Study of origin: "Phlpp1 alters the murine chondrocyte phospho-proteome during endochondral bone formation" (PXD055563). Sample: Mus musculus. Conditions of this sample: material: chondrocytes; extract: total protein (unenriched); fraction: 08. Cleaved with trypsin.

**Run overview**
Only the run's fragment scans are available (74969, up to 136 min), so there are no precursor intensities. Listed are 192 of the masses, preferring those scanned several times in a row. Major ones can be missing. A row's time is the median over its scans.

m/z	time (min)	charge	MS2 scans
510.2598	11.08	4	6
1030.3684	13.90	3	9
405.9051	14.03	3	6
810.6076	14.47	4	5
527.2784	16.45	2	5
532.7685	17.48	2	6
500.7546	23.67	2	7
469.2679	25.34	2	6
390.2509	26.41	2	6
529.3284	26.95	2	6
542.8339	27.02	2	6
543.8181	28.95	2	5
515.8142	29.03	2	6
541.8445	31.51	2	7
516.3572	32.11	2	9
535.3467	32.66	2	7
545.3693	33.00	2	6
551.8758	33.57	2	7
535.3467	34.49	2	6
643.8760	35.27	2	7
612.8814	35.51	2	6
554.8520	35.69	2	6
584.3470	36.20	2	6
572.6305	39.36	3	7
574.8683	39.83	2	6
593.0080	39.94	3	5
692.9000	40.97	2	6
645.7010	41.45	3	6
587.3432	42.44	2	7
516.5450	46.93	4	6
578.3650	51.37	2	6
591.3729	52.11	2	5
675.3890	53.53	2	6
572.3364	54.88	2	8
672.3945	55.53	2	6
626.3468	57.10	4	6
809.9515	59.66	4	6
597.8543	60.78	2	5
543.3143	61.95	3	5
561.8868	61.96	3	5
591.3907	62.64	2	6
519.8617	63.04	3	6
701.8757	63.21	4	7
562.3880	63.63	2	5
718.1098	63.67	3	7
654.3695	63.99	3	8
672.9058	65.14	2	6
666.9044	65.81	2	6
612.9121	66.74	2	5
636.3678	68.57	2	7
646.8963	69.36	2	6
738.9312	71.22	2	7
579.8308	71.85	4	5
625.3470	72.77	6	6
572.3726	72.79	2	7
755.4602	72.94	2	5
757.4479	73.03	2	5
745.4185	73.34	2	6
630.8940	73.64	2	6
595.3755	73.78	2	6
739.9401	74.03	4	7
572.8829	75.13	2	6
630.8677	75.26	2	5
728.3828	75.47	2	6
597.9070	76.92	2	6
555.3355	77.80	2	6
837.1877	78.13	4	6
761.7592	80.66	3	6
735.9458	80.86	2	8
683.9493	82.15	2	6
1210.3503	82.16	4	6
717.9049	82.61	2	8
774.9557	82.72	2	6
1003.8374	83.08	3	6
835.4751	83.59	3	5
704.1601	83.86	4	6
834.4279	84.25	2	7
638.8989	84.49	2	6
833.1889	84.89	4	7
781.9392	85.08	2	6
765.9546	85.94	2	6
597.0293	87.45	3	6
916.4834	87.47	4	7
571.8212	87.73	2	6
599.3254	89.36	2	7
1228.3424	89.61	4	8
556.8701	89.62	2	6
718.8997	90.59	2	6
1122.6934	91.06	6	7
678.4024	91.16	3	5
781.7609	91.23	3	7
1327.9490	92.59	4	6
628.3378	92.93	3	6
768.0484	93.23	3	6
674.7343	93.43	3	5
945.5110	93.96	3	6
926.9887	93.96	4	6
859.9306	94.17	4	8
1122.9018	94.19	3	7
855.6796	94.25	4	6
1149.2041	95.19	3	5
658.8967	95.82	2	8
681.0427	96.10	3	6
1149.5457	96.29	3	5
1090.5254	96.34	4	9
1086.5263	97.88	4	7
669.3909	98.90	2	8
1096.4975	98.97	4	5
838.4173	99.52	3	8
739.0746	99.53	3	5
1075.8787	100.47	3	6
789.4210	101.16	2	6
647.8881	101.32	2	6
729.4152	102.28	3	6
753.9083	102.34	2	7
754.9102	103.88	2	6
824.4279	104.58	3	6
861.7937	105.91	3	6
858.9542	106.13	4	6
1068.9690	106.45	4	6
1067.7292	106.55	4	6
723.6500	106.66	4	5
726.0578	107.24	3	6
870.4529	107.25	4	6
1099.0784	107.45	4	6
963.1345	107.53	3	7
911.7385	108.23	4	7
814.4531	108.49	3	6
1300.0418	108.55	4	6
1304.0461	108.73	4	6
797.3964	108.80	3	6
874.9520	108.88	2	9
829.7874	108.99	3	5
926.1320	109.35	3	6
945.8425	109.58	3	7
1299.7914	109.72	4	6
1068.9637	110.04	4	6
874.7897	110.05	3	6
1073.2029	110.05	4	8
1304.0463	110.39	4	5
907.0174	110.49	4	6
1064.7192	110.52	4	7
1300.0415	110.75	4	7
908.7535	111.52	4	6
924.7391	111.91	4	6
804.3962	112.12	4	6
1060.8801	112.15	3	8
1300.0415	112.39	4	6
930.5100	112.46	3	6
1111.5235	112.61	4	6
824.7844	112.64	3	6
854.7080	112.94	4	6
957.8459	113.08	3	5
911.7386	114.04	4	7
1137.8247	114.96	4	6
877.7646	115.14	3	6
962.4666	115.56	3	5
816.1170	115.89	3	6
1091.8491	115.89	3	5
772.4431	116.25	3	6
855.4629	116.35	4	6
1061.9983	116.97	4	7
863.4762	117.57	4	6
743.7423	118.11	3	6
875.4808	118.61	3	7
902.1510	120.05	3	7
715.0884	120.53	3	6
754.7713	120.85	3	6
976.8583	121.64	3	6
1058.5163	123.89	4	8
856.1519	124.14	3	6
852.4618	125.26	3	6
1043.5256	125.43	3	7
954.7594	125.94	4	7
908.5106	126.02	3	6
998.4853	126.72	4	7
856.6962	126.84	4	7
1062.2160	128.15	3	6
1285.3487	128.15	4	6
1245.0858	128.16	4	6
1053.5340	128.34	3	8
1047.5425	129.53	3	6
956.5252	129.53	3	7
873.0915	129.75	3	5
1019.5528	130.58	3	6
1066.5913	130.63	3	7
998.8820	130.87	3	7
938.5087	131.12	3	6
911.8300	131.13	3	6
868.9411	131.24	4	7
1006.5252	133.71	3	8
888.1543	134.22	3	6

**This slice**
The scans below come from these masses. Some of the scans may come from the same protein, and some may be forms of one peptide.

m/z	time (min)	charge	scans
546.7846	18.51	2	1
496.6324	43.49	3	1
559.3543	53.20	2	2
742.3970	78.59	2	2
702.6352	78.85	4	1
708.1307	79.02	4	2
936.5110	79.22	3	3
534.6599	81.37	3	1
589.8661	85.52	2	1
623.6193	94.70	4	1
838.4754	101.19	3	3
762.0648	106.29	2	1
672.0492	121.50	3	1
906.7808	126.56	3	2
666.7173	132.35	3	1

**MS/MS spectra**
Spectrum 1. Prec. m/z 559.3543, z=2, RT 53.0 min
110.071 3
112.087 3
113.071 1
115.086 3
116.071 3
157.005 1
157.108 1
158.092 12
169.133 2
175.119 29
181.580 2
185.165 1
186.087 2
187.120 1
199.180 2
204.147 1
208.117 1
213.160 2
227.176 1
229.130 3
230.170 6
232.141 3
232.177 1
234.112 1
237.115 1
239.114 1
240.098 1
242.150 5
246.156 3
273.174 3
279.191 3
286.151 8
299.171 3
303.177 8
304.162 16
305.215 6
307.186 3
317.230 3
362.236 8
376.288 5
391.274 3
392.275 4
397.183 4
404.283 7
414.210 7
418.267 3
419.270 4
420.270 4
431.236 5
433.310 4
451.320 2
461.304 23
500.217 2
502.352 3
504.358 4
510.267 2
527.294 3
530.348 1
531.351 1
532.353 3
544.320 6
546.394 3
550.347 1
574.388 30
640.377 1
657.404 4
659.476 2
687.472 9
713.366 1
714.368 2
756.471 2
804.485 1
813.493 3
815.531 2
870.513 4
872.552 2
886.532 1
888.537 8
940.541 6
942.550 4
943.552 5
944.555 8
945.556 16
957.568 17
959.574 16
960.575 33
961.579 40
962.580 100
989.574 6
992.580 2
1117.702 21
Fragment assignments:
175.119	y1
246.156	y2
303.177	y3
431.236	y4
544.320	y5
657.404	y6
756.471	y7
362.236	b1
461.304	b2
574.388	b3
687.472	b4
815.531	b5
872.552	b6
157.108	y1-H2O
158.092	y1-NH3
229.130	y2-NH3
286.151	y3-NH3
414.210	y4-NH3
527.294	y5-NH3
640.377	y6-NH3
433.310	a2
546.394	a3
659.476	a4
550.347	p-H2O^2+
1117.702	p
299.171	int IQG
112.087	immonium R-NH3
305.215	whole tag
Peptide: [TMTpro]-GVIIQGAR, 0.99

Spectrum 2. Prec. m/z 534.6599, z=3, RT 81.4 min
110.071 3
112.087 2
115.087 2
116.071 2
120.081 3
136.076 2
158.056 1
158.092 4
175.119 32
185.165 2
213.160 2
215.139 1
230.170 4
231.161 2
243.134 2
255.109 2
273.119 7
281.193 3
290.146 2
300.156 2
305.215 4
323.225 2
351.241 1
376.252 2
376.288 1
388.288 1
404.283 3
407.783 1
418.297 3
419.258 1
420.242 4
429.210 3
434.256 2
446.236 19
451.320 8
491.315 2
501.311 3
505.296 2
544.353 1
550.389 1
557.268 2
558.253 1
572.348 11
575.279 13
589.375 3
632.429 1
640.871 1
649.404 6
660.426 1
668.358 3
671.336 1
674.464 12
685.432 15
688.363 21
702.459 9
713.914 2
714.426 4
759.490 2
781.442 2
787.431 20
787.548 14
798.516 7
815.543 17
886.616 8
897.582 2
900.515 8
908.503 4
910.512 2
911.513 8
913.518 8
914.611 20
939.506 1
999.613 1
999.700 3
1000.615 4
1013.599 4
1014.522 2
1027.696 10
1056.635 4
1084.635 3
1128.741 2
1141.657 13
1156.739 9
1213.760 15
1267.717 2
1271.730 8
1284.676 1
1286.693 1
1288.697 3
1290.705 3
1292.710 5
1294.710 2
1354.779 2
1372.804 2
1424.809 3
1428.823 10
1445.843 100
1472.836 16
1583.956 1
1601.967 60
Fragment assignments:
175.119	y1
290.146	y2
446.236	y4
575.279	y5
688.363	y6
787.431	y7
900.515	y8
1013.599	y9
1084.635	y10
1141.657	y11
231.161	b1^2+
589.375	b3
702.459	b4
815.543	b5
914.611	b6
1027.696	b7
1156.739	b8
1213.760	b9
714.426	b11^2+
158.092	y1-NH3
273.119	y2-NH3
429.210	y4-NH3
557.268	y5-H2O
558.253	y5-NH3
671.336	y6-NH3
501.311	b2-NH3
572.348	b3-NH3
685.432	b4-NH3
798.516	b5-NH3
897.582	b6-NH3
674.464	a4
787.548	a5
886.616	a6
999.700	a7
1128.741	a8
1601.967	p
185.165	int IV-CO
213.160	int IV
215.139	int LE-CO
243.134	int LE
300.156	int LEG
112.087	immonium R-NH3
305.215	whole tag
Peptide: [TMTpro]-RGALIVLEGVDR, 0.99

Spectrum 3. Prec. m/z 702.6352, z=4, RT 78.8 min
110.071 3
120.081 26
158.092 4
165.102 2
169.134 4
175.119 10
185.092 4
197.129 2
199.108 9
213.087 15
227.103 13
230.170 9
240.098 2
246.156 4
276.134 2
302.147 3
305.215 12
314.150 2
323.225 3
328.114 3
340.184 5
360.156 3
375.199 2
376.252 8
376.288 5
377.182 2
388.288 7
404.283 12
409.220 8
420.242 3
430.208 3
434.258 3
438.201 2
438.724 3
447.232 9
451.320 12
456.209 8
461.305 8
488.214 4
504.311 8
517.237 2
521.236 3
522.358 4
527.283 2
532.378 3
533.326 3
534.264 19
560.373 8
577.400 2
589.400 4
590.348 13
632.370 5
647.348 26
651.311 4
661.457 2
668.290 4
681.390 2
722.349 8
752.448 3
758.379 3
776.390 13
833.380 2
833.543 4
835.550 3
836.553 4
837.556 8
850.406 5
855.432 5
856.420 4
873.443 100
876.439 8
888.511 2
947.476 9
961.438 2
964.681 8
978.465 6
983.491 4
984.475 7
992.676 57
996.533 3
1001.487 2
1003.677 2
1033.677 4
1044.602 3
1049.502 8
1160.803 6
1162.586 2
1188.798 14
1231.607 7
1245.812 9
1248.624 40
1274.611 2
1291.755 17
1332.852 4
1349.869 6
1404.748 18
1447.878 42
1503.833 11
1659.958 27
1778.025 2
Fragment assignments:
175.119	y1
447.232	y5
534.264	y6
647.348	y7
776.390	y8
873.443	y9
404.283	b1
461.305	b2
560.373	b3
992.676	b4
1188.798	b6
1245.812	b7
1332.852	b8
1447.878	b9
1659.958	b11
158.092	y1-NH3
302.147	y3-NH3
430.208	y5-NH3
517.237	y6-NH3
758.379	y8-H2O
855.432	y9-H2O
856.420	y9-NH3
983.491	y10-H2O
984.475	y10-NH3
376.288	a1
532.378	a3
964.681	a4
1160.803	a6
169.134	int PV-CO
185.092	int DP-CO
197.129	int PV
199.108	int PE-CO
213.087	int DP
227.103	int PE
276.134	int FQ
328.114	int DPD
340.184	int PEL
360.156	int PDF
456.209	int PVGSD
488.214	int PDFQ
589.400	int GVK[TMTpro]
120.081	immonium F
305.215	whole tag
Peptide: [TMTpro]-VGVK[TMTpro]PVGSDPDFQPELSGAGSR, 0.99

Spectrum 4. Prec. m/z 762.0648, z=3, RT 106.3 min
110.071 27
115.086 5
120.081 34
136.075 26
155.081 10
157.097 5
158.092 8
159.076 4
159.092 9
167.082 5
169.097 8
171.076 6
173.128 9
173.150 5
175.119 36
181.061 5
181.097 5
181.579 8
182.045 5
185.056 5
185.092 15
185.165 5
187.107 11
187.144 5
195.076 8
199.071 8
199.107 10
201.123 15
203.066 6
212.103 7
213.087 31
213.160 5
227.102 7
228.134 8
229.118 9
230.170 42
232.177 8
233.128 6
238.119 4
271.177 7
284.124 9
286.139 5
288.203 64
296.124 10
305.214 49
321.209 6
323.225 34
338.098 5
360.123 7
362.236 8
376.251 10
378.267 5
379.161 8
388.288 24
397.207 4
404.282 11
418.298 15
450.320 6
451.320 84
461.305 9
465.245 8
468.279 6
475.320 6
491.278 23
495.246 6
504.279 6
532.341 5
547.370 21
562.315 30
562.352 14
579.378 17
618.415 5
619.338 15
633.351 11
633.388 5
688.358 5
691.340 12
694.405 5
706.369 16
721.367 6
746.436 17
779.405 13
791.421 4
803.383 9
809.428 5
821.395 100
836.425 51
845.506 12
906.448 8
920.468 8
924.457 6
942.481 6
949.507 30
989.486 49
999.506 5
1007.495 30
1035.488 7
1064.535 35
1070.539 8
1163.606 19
Fragment assignments:
175.119	y1
288.203	y2
504.279	y4
779.405	y6
836.425	y7
949.507	y8
1064.535	y9
1163.606	y10
362.236	b1
491.278	b2
562.315	b3
619.338	b4
706.369	b5
821.395	b6
920.468	b7
1007.495	b8
158.092	y1-NH3
271.177	y2-NH3
688.358	b5-H2O
803.383	b6-H2O
989.486	b8-H2O
169.097	int VS-H2O
173.128	int SL-CO
185.056	int SD-H2O
185.165	int LV-CO
187.107	int VS
201.123	int SL
203.066	int SD
213.160	int LV
229.118	int DL
286.139	int DLG
120.081	immonium F
305.214	whole tag
Peptide: [TMTpro]-GEAGSDVSLVDLGFQTDLR picked at isotope +1, 0.99

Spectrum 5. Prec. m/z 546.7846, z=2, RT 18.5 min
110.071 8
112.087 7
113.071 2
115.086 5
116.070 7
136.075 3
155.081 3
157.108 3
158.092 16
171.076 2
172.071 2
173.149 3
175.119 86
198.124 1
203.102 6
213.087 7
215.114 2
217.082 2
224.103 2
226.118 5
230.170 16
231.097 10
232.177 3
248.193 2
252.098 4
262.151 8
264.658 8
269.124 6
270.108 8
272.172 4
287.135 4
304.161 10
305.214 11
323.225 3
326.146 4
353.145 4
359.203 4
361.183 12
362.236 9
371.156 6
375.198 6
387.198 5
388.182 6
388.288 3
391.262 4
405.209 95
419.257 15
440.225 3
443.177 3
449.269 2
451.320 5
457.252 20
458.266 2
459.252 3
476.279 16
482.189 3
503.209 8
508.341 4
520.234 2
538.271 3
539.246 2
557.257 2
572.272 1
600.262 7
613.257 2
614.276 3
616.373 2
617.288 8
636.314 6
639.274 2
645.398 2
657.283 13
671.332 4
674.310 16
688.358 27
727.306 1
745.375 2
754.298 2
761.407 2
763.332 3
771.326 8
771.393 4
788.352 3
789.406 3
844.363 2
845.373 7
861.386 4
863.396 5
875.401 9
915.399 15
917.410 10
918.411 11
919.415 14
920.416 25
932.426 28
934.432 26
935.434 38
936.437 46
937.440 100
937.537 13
Fragment assignments:
175.119	y1
304.161	y2
405.209	y3
520.234	y4
617.288	y5
674.310	y6
419.257	b1
476.279	b2
688.358	b4
789.406	b5
157.108	y1-H2O
158.092	y1-NH3
287.135	y2-NH3
387.198	y3-H2O
388.182	y3-NH3
503.209	y4-NH3
600.262	y5-NH3
657.283	y6-NH3
458.266	b2-H2O
459.252	b2-NH3
671.332	b4-NH3
771.393	b5-H2O
391.262	a1
761.407	a5
538.271	p-NH3^2+
270.108	int GPD
371.156	int GPDT
443.177	int PDTE
112.087	immonium R-NH3
305.214	whole tag
Peptide: [TMTpro]-NGPDTER, 0.99

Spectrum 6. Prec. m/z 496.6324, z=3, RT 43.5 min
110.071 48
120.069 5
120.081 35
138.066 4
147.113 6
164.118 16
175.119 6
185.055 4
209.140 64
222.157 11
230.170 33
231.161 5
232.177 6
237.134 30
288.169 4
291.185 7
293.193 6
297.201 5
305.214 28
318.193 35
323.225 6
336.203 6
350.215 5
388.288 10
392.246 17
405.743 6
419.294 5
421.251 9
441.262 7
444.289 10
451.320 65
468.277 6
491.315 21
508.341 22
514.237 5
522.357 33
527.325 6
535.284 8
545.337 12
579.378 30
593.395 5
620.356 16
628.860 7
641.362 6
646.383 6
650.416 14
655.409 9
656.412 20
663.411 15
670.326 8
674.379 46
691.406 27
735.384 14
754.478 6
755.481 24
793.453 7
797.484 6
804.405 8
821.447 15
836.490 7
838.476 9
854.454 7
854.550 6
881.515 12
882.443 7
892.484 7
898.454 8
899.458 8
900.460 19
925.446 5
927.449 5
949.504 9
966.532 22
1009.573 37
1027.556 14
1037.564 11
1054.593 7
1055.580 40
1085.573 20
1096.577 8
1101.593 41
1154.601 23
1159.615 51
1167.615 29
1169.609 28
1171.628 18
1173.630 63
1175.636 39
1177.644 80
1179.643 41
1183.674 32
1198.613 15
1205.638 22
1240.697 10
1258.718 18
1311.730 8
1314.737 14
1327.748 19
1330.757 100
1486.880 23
Fragment assignments:
451.320	y1
522.357	y2
579.378	y3
650.416	y4
797.484	y5
231.161	b1^2+
691.406	b3
838.476	b4
966.532	b6
1037.564	b7
545.337	b2-NH3
674.379	b3-NH3
821.447	b4-NH3
892.484	b5-NH3
949.504	b6-NH3
663.411	a3
1009.573	a7
120.081	immonium F
305.214	whole tag
Peptide: [TMTpro]-RTEFAGAK[TMTpro], 0.99

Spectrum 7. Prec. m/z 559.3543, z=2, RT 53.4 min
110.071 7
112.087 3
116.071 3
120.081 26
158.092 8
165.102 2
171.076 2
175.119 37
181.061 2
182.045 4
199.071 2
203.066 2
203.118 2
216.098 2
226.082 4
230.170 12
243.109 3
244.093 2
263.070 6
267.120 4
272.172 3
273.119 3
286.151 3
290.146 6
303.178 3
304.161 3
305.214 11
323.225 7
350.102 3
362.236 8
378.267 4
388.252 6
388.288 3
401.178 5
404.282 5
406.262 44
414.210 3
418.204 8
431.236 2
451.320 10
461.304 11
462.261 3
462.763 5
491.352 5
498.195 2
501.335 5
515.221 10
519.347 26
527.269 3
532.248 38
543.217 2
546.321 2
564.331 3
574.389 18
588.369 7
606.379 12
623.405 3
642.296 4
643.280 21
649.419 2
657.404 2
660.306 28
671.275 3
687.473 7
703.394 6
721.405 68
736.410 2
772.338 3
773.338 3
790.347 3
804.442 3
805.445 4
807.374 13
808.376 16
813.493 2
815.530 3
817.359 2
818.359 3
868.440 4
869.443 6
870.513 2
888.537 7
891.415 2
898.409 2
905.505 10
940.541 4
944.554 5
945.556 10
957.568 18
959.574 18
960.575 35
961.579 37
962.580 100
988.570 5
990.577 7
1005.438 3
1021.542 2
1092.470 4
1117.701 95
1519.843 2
Same precursor as scan 1 and at about the same time. The peaks in common include scan 1's b2, b3, b4, b5, y1, y3, y4 and y6.
Fragment assignments:
175.119	y1
303.178	y3
431.236	y4
657.404	y6
362.236	b1
461.304	b2
574.389	b3
687.473	b4
815.530	b5
158.092	y1-NH3
286.151	y3-NH3
414.210	y4-NH3
1117.701	p
112.087	immonium R-NH3
305.214	whole tag
Peptide: [TMTpro]-GVIIQGAR, 0.90
Further peaks fit a co-eluting peptide: [TMTpro]-TISDM[Oxidation]FQNQDR [z=3] - y2 290.146, y3 418.204, b2 519.347, y4 532.248, b3 606.379, y5 660.306, b4 721.405, y6 807.374, b5 868.440

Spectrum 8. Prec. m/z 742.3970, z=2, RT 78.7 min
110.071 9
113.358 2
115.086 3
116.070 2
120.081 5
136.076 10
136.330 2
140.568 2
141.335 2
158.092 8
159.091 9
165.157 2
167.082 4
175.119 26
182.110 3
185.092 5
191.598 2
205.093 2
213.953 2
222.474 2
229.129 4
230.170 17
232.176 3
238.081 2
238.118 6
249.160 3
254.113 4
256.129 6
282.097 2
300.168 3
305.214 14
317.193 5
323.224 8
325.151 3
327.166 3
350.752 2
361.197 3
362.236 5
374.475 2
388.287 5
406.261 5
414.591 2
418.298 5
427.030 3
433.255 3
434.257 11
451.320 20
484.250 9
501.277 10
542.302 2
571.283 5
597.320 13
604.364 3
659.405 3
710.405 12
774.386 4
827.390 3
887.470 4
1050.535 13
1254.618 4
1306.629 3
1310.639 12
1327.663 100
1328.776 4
Fragment assignments:
175.119	y1
317.193	y3
501.277	y5
774.386	y7
887.470	y8
1050.535	y9
434.257	b1
597.320	b2
710.405	b3
158.092	y1-NH3
229.129	y2-NH3
300.168	y3-NH3
484.250	y5-NH3
571.283	y6-NH3
406.261	a1
238.118	int PSA-H2O
256.129	int PSA
327.166	int PSAA
136.076	immonium Y
159.091	immonium W
305.214	whole tag
Peptide: [TMTpro]-EYLWSPSAAR, 0.99

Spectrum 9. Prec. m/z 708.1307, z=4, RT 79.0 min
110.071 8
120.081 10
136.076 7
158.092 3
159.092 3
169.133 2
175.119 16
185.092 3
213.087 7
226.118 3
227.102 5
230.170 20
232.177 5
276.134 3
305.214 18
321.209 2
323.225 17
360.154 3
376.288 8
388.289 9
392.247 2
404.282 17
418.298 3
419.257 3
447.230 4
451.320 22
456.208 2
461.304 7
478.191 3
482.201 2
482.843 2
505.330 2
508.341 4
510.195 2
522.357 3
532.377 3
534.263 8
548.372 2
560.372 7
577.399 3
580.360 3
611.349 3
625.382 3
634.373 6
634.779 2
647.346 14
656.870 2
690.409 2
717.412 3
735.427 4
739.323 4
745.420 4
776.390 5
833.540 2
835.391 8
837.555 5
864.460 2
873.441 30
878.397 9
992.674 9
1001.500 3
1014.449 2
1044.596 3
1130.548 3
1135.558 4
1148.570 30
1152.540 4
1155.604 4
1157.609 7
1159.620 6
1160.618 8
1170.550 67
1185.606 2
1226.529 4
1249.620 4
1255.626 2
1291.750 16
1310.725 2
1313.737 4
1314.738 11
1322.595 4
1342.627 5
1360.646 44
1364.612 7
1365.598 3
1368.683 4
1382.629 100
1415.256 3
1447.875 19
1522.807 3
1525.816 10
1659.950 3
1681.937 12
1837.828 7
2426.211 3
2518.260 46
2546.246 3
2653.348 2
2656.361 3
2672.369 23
Against scan 3, this peptide measures about 21.98 Da heavier. Shared peaks include scan 3's b4, b9, y1, y5, y6, y7, y8 and y9. Shifted by that mass: scan 3's b11 to 1681.937.
Fragment assignments:
175.119	y1
447.230	y5
534.263	y6
647.346	y7
776.390	y8
873.441	y9
1001.500	y10
1148.570	y11
1382.629	y13
1837.828	y18
2426.211	y21
404.282	b1
461.304	b2
560.372	b3
992.674	b4
1447.875	b9
1681.937	b11
158.092	y1-NH3
1130.548	y11-H2O
634.779	y12-NH3^2+
1364.612	y13-H2O
1365.598	y13-NH3
376.288	a1
532.377	a3
1415.256	p^2+
456.208	int PVGSD
510.195	int PD[Cation:Na]FQ
120.081	immonium F
305.214	whole tag
Peptide: [TMTpro]-VGVK[TMTpro]PVGSDPDFQPELSGAGSR plus a sodium ion in place of a proton (+21.982 Da), site not determined, 0.90

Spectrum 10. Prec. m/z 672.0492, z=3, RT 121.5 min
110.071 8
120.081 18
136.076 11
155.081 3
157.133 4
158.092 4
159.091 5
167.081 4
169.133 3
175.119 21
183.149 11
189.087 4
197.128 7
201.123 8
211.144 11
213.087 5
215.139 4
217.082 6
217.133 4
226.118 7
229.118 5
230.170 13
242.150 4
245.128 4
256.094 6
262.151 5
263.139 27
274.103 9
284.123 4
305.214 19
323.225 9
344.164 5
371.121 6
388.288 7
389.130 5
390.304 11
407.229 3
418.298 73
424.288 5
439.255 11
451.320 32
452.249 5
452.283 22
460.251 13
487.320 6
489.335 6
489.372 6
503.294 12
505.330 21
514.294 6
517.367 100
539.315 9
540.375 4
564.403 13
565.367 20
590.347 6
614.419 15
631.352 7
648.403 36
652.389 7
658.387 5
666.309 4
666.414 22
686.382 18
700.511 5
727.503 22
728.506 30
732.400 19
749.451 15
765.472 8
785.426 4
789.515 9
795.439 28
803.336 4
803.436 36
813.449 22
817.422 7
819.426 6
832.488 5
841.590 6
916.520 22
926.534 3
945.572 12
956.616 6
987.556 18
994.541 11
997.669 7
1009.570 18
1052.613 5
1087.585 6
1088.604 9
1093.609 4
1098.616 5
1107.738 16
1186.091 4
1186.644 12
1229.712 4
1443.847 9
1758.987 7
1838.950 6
Fragment assignments:
175.119	y1
262.151	y2
503.294	y5
631.352	y6
732.400	y7
803.436	y8
916.520	y9
987.556	y10
1088.604	y11
452.283	b1
565.367	b2
666.414	b3
813.449	b4
926.534	b5
1098.616	b7
158.092	y1-NH3
245.128	y2-NH3
785.426	y8-H2O
648.403	b3-H2O
749.451	b4-CH4SO
795.439	b4-H2O
1009.570	b6-H2O
424.288	a1
242.150	int GAI
120.081	immonium F
305.214	whole tag
Peptide: [TMTpro]-FLTM[Oxidation]LTAIATQGAISR, 0.99

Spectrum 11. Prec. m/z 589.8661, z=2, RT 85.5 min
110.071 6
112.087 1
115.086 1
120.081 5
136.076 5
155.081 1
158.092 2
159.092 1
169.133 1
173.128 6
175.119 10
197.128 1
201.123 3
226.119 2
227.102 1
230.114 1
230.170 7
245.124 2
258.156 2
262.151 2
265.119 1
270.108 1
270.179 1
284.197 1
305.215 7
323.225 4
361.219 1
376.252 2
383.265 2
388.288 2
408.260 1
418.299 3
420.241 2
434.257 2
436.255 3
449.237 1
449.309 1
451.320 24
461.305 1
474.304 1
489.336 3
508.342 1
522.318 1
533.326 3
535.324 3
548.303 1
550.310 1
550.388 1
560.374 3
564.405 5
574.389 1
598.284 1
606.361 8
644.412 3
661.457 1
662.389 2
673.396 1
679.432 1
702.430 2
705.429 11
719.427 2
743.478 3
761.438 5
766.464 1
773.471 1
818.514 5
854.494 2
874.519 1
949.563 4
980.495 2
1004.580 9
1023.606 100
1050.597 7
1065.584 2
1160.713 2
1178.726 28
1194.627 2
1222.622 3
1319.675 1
Fragment assignments:
175.119	y1
262.151	y2
361.219	y3
474.304	y4
644.412	y6
743.478	y7
436.255	b1
535.324	b2
606.361	b3
705.429	b4
818.514	b5
158.092	y1-NH3
245.124	y2-NH3
408.260	a1
1178.726	p
112.087	immonium R-NH3
305.215	whole tag
Peptide: [TMTpro]-MVAVLVSR, 0.99

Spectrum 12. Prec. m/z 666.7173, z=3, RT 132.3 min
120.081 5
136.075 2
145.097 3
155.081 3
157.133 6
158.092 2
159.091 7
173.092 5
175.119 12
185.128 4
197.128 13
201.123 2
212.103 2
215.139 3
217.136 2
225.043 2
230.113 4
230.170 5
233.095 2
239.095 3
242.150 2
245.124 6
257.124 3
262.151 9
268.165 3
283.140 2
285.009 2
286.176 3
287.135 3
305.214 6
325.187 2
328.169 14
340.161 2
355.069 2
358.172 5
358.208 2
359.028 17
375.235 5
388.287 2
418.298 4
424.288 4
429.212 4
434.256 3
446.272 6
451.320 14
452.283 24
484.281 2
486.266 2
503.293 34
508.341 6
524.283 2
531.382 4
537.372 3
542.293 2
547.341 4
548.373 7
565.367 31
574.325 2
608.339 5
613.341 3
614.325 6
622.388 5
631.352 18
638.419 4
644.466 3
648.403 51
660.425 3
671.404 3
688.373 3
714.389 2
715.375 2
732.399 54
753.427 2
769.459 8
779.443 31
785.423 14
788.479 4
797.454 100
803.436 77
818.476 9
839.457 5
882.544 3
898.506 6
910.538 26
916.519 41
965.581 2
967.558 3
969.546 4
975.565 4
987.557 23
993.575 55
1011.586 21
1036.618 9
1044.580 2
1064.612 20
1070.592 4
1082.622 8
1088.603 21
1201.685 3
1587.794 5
Relative to scan 10, this peptide measures about 16.00 Da lighter. Shared peaks include that scan's y2, y5, y6, y7, y8, y9, y10 and y11. Shifted by that mass: scan 10's b4 to 797.454, b5 to 910.538, b7 to 1082.622.
Fragment assignments:
175.119	y1
262.151	y2
375.235	y3
446.272	y4
503.293	y5
631.352	y6
732.399	y7
803.436	y8
916.519	y9
987.557	y10
1088.603	y11
1201.685	y12
452.283	b1
565.367	b2
797.454	b4
910.538	b5
1011.586	b6
1082.622	b7
158.092	y1-NH3
245.124	y2-NH3
358.208	y3-NH3
486.266	y5-NH3
613.341	y6-H2O
614.325	y6-NH3
714.389	y7-H2O
715.375	y7-NH3
785.423	y8-H2O
898.506	y9-H2O
969.546	y10-H2O
1070.592	y11-H2O
648.403	b3-H2O
779.443	b4-H2O
993.575	b6-H2O
1064.612	b7-H2O
424.288	a1
537.372	a2
638.419	a3
769.459	a4
882.544	a5
145.097	int TA-CO
155.081	int TA-H2O
157.133	int AI-CO
173.092	int TA
185.128	int AI
197.128	int LT-H2O
201.123	int IS
212.103	int TQ-H2O
215.139	int LT
230.113	int TQ
233.095	int TM
242.150	int GAI
257.124	int QGA
268.165	int LTA-H2O
286.176	int LTA
287.135	int TQG
358.172	int ATQG
120.081	immonium F
305.214	whole tag
Peptide: [TMTpro]-FLTMLTAIATQGAISR, 0.99

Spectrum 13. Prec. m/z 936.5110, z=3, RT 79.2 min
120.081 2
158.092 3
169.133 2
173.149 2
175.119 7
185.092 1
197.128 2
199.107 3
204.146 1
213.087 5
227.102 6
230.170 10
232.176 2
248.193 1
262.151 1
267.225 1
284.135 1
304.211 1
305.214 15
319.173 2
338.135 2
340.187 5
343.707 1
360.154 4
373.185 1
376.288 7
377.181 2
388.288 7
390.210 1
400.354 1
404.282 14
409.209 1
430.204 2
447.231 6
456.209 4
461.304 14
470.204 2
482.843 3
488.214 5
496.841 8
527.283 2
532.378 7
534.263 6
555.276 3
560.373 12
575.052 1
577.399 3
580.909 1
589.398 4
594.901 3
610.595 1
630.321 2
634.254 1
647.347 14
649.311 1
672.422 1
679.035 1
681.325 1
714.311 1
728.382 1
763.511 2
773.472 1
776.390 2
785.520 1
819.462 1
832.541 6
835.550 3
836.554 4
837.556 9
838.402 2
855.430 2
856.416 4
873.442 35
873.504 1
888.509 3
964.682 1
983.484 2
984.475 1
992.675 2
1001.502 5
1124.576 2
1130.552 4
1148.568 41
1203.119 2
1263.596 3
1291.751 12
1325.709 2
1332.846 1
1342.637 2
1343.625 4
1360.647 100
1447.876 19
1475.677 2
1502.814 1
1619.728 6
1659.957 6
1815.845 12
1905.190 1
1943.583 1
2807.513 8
Same neutral mass as scan 3, in a different charge state and at about the same time. Shared peaks include scan 3's b9, b11, y1, y5, y6, y7, y8 and y9.
Fragment assignments:
175.119	y1
262.151	y2
319.173	y3
390.210	y4
447.231	y5
534.263	y6
647.347	y7
776.390	y8
873.442	y9
1001.502	y10
1148.568	y11
1263.596	y12
1360.647	y13
1475.677	y14
1619.728	y16
1815.845	y18
1124.576	y19^2+
404.282	b1
461.304	b2
560.373	b3
992.675	b4
496.841	b4^2+
594.901	b6^2+
1332.846	b8
1447.876	b9
1659.957	b11
158.092	y1-NH3
373.185	y4-NH3
430.204	y5-NH3
630.321	y7-NH3
855.430	y9-H2O
856.416	y9-NH3
983.484	y10-H2O
984.475	y10-NH3
1130.552	y11-H2O
1342.637	y13-H2O
1343.625	y13-NH3
376.288	a1
532.378	a3
964.682	a4
2807.513	p
169.133	int PV-CO
185.092	int DP-CO
197.128	int PV
199.107	int PE-CO
213.087	int DP
227.102	int PE
340.187	int PEL
360.154	int PDF
456.209	int PVGSD
488.214	int PDFQ
555.276	int PELSGA
589.398	int GVK[TMTpro]
714.311	int PDFQPE
120.081	immonium F
305.214	whole tag
Peptide: [TMTpro]-VGVK[TMTpro]PVGSDPDFQPELSGAGSR, 0.99

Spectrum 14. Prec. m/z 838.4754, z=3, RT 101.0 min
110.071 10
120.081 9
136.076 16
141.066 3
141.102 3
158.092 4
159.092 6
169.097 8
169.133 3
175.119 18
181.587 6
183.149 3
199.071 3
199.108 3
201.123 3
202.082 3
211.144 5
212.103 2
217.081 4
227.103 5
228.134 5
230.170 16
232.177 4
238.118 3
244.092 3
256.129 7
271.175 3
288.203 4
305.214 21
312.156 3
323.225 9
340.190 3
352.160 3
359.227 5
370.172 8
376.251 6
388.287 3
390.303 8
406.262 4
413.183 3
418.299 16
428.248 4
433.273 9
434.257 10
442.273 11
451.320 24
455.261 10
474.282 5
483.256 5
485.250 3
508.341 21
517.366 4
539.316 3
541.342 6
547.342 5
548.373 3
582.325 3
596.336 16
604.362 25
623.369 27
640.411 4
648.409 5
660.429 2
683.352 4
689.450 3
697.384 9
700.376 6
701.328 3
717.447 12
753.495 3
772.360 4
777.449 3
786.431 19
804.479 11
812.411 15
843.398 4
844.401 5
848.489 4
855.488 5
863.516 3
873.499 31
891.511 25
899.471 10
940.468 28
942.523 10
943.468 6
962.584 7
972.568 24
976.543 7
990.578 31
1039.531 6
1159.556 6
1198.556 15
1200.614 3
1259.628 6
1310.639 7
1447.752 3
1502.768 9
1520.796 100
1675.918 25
Fragment assignments:
451.320	y1
508.341	y2
623.369	y3
786.431	y4
942.523	y6
434.257	b1
547.342	b2
604.362	b3
717.447	b4
804.479	b5
891.511	b6
990.578	b7
873.499	b6-H2O
972.568	b7-H2O
406.262	a1
689.450	a4
863.516	a6
962.584	a7
202.082	int SGG
228.134	int GGL
238.118	int PAS-H2O
256.129	int PAS
370.172	int PASGG
483.256	int PASGGL
136.076	immonium Y
305.214	whole tag
Peptide: [TMTpro]-ELGLSSVPASGGLVGVYN[Deamidated]GK[TMTpro], 0.99

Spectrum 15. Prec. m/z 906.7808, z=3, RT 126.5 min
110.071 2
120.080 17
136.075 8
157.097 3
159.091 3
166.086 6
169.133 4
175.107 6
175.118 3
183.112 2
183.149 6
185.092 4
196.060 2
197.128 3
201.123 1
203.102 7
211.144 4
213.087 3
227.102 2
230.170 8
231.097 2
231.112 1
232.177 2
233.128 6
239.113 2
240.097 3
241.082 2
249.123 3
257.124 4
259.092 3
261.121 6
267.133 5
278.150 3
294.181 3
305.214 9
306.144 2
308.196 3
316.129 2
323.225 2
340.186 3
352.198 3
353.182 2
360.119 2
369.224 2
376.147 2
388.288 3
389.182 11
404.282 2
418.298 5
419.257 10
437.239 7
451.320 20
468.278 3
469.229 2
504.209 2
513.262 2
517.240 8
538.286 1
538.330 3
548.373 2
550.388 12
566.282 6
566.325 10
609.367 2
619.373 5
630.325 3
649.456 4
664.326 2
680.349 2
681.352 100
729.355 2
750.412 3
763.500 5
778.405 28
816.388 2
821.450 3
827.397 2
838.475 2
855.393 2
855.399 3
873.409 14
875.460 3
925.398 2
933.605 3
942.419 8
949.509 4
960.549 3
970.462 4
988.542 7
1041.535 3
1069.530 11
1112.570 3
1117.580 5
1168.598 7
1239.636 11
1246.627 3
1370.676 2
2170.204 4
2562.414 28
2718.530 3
Fragment assignments:
166.086	y1
267.133	y2
419.257	b1
566.325	b2
681.352	b3
778.405	b4
875.460	b5
988.542	b6
1117.580	b7
1246.627	b8
249.123	y2-H2O
664.326	b3-NH3
538.330	a2
750.412	a4
960.549	a6
308.196	int PPI
340.186	int PIE
376.147	int DPY
389.182	int PYQ
437.239	int PPIE
469.229	int PIEE
504.209	int DPYQ
517.240	int PYQQ
566.282	int PPIEE
630.325	int PYQQL
120.080	immonium F
136.075	immonium Y
305.214	whole tag
Peptide: [TMTpro]-NFDPPIEEFNDPYQQLVTTF, 0.99

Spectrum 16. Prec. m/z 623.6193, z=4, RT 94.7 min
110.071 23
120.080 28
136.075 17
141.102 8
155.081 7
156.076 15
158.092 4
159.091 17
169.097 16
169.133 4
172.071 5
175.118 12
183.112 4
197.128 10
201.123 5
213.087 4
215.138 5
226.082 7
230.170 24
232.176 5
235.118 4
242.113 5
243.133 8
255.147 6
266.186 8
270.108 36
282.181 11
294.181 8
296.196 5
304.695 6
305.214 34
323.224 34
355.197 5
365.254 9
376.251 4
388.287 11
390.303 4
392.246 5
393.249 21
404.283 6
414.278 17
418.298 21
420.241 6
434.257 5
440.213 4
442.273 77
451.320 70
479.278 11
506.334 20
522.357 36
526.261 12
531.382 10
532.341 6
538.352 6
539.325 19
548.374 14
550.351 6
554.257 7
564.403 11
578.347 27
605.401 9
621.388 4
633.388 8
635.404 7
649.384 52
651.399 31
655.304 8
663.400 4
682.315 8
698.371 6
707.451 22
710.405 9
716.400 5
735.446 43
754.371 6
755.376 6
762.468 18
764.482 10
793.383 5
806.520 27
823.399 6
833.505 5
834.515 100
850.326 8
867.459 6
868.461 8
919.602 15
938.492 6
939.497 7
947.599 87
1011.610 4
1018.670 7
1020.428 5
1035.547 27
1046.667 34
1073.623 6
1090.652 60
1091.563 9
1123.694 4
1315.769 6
Fragment assignments:
451.320	y1
522.357	y2
651.399	y3
764.482	y4
442.273	b1
539.325	b2
735.446	b4
834.515	b5
947.599	b6
1046.667	b7
1315.769	b10
633.388	y3-H2O
649.384	b10-H2O^2+
414.278	a1
707.451	a4
806.520	a5
919.602	a6
1018.670	a7
155.081	int PG
169.133	int PV-CO
172.071	int GN
197.128	int PV
215.138	int LE-CO
243.133	int LE
270.108	int PGD
294.181	int PPV
296.196	int PVV
393.249	int PPVV
440.213	int PGDLG
506.334	int PPVVL
554.257	int PGDLGN
605.401	int PPVVLV
110.071	immonium H
305.214	whole tag
Peptide: [TMTpro]-HPPVVLVPGDLGNQLEAK[TMTpro], 0.99

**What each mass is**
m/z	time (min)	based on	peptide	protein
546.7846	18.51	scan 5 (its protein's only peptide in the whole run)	[TMTpro]-NGPDTER	Ube3a (rests on one peptide)
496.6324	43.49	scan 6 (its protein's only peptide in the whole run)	[TMTpro]-RTEFAGAK[TMTpro]	Timm44 (rests on one peptide)
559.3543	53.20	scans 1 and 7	[TMTpro]-GVIIQGAR	Nrp2
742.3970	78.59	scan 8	[TMTpro]-EYLWSPSAAR	Nrp2
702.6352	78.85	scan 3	[TMTpro]-VGVK[TMTpro]PVGSDPDFQPELSGAGSR	Txnl1
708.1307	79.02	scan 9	[TMTpro]-VGVK[TMTpro]PVGSDPDFQPELSGAGSR with a sodium ion in place of a proton (+21.982 Da) (unlocalised)	Txnl1
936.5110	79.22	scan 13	[TMTpro]-VGVK[TMTpro]PVGSDPDFQPELSGAGSR	Txnl1
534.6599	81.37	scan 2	[TMTpro]-RGALIVLEGVDR	Dtymk
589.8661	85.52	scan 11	[TMTpro]-MVAVLVSR	Yipf3
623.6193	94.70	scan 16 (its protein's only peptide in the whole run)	[TMTpro]-HPPVVLVPGDLGNQLEAK[TMTpro]	Pla2g15 (rests on one peptide)
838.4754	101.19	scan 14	[TMTpro]-ELGLSSVPASGGLVGVYN[Deamidated]GK[TMTpro]	Pcyox1
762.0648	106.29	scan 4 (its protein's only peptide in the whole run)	[TMTpro]-GEAGSDVSLVDLGFQTDLR picked at isotope +1	Slc44a2 (rests on one peptide)
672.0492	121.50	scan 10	[TMTpro]-FLTM[Oxidation]LTAIATQGAISR	Nrp2
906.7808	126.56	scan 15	[TMTpro]-NFDPPIEEFNDPYQQLVTTF	Pcyox1
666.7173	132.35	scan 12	[TMTpro]-FLTMLTAIATQGAISR	Nrp2

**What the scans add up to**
- Scans 1, 7, 8, 10 and 12: 3 peptides of Neuropilin-2 (Nrp2, O35375). These scans cover residues 335-350, 457-466 and 500-507 of its 931 residues.
- Scans 14 and 15: 2 peptides of Prenylcysteine oxidase 1 (Pcyox1, Q9CQF9). These scans cover residues 105-124 and 328-347 of its 505 residues.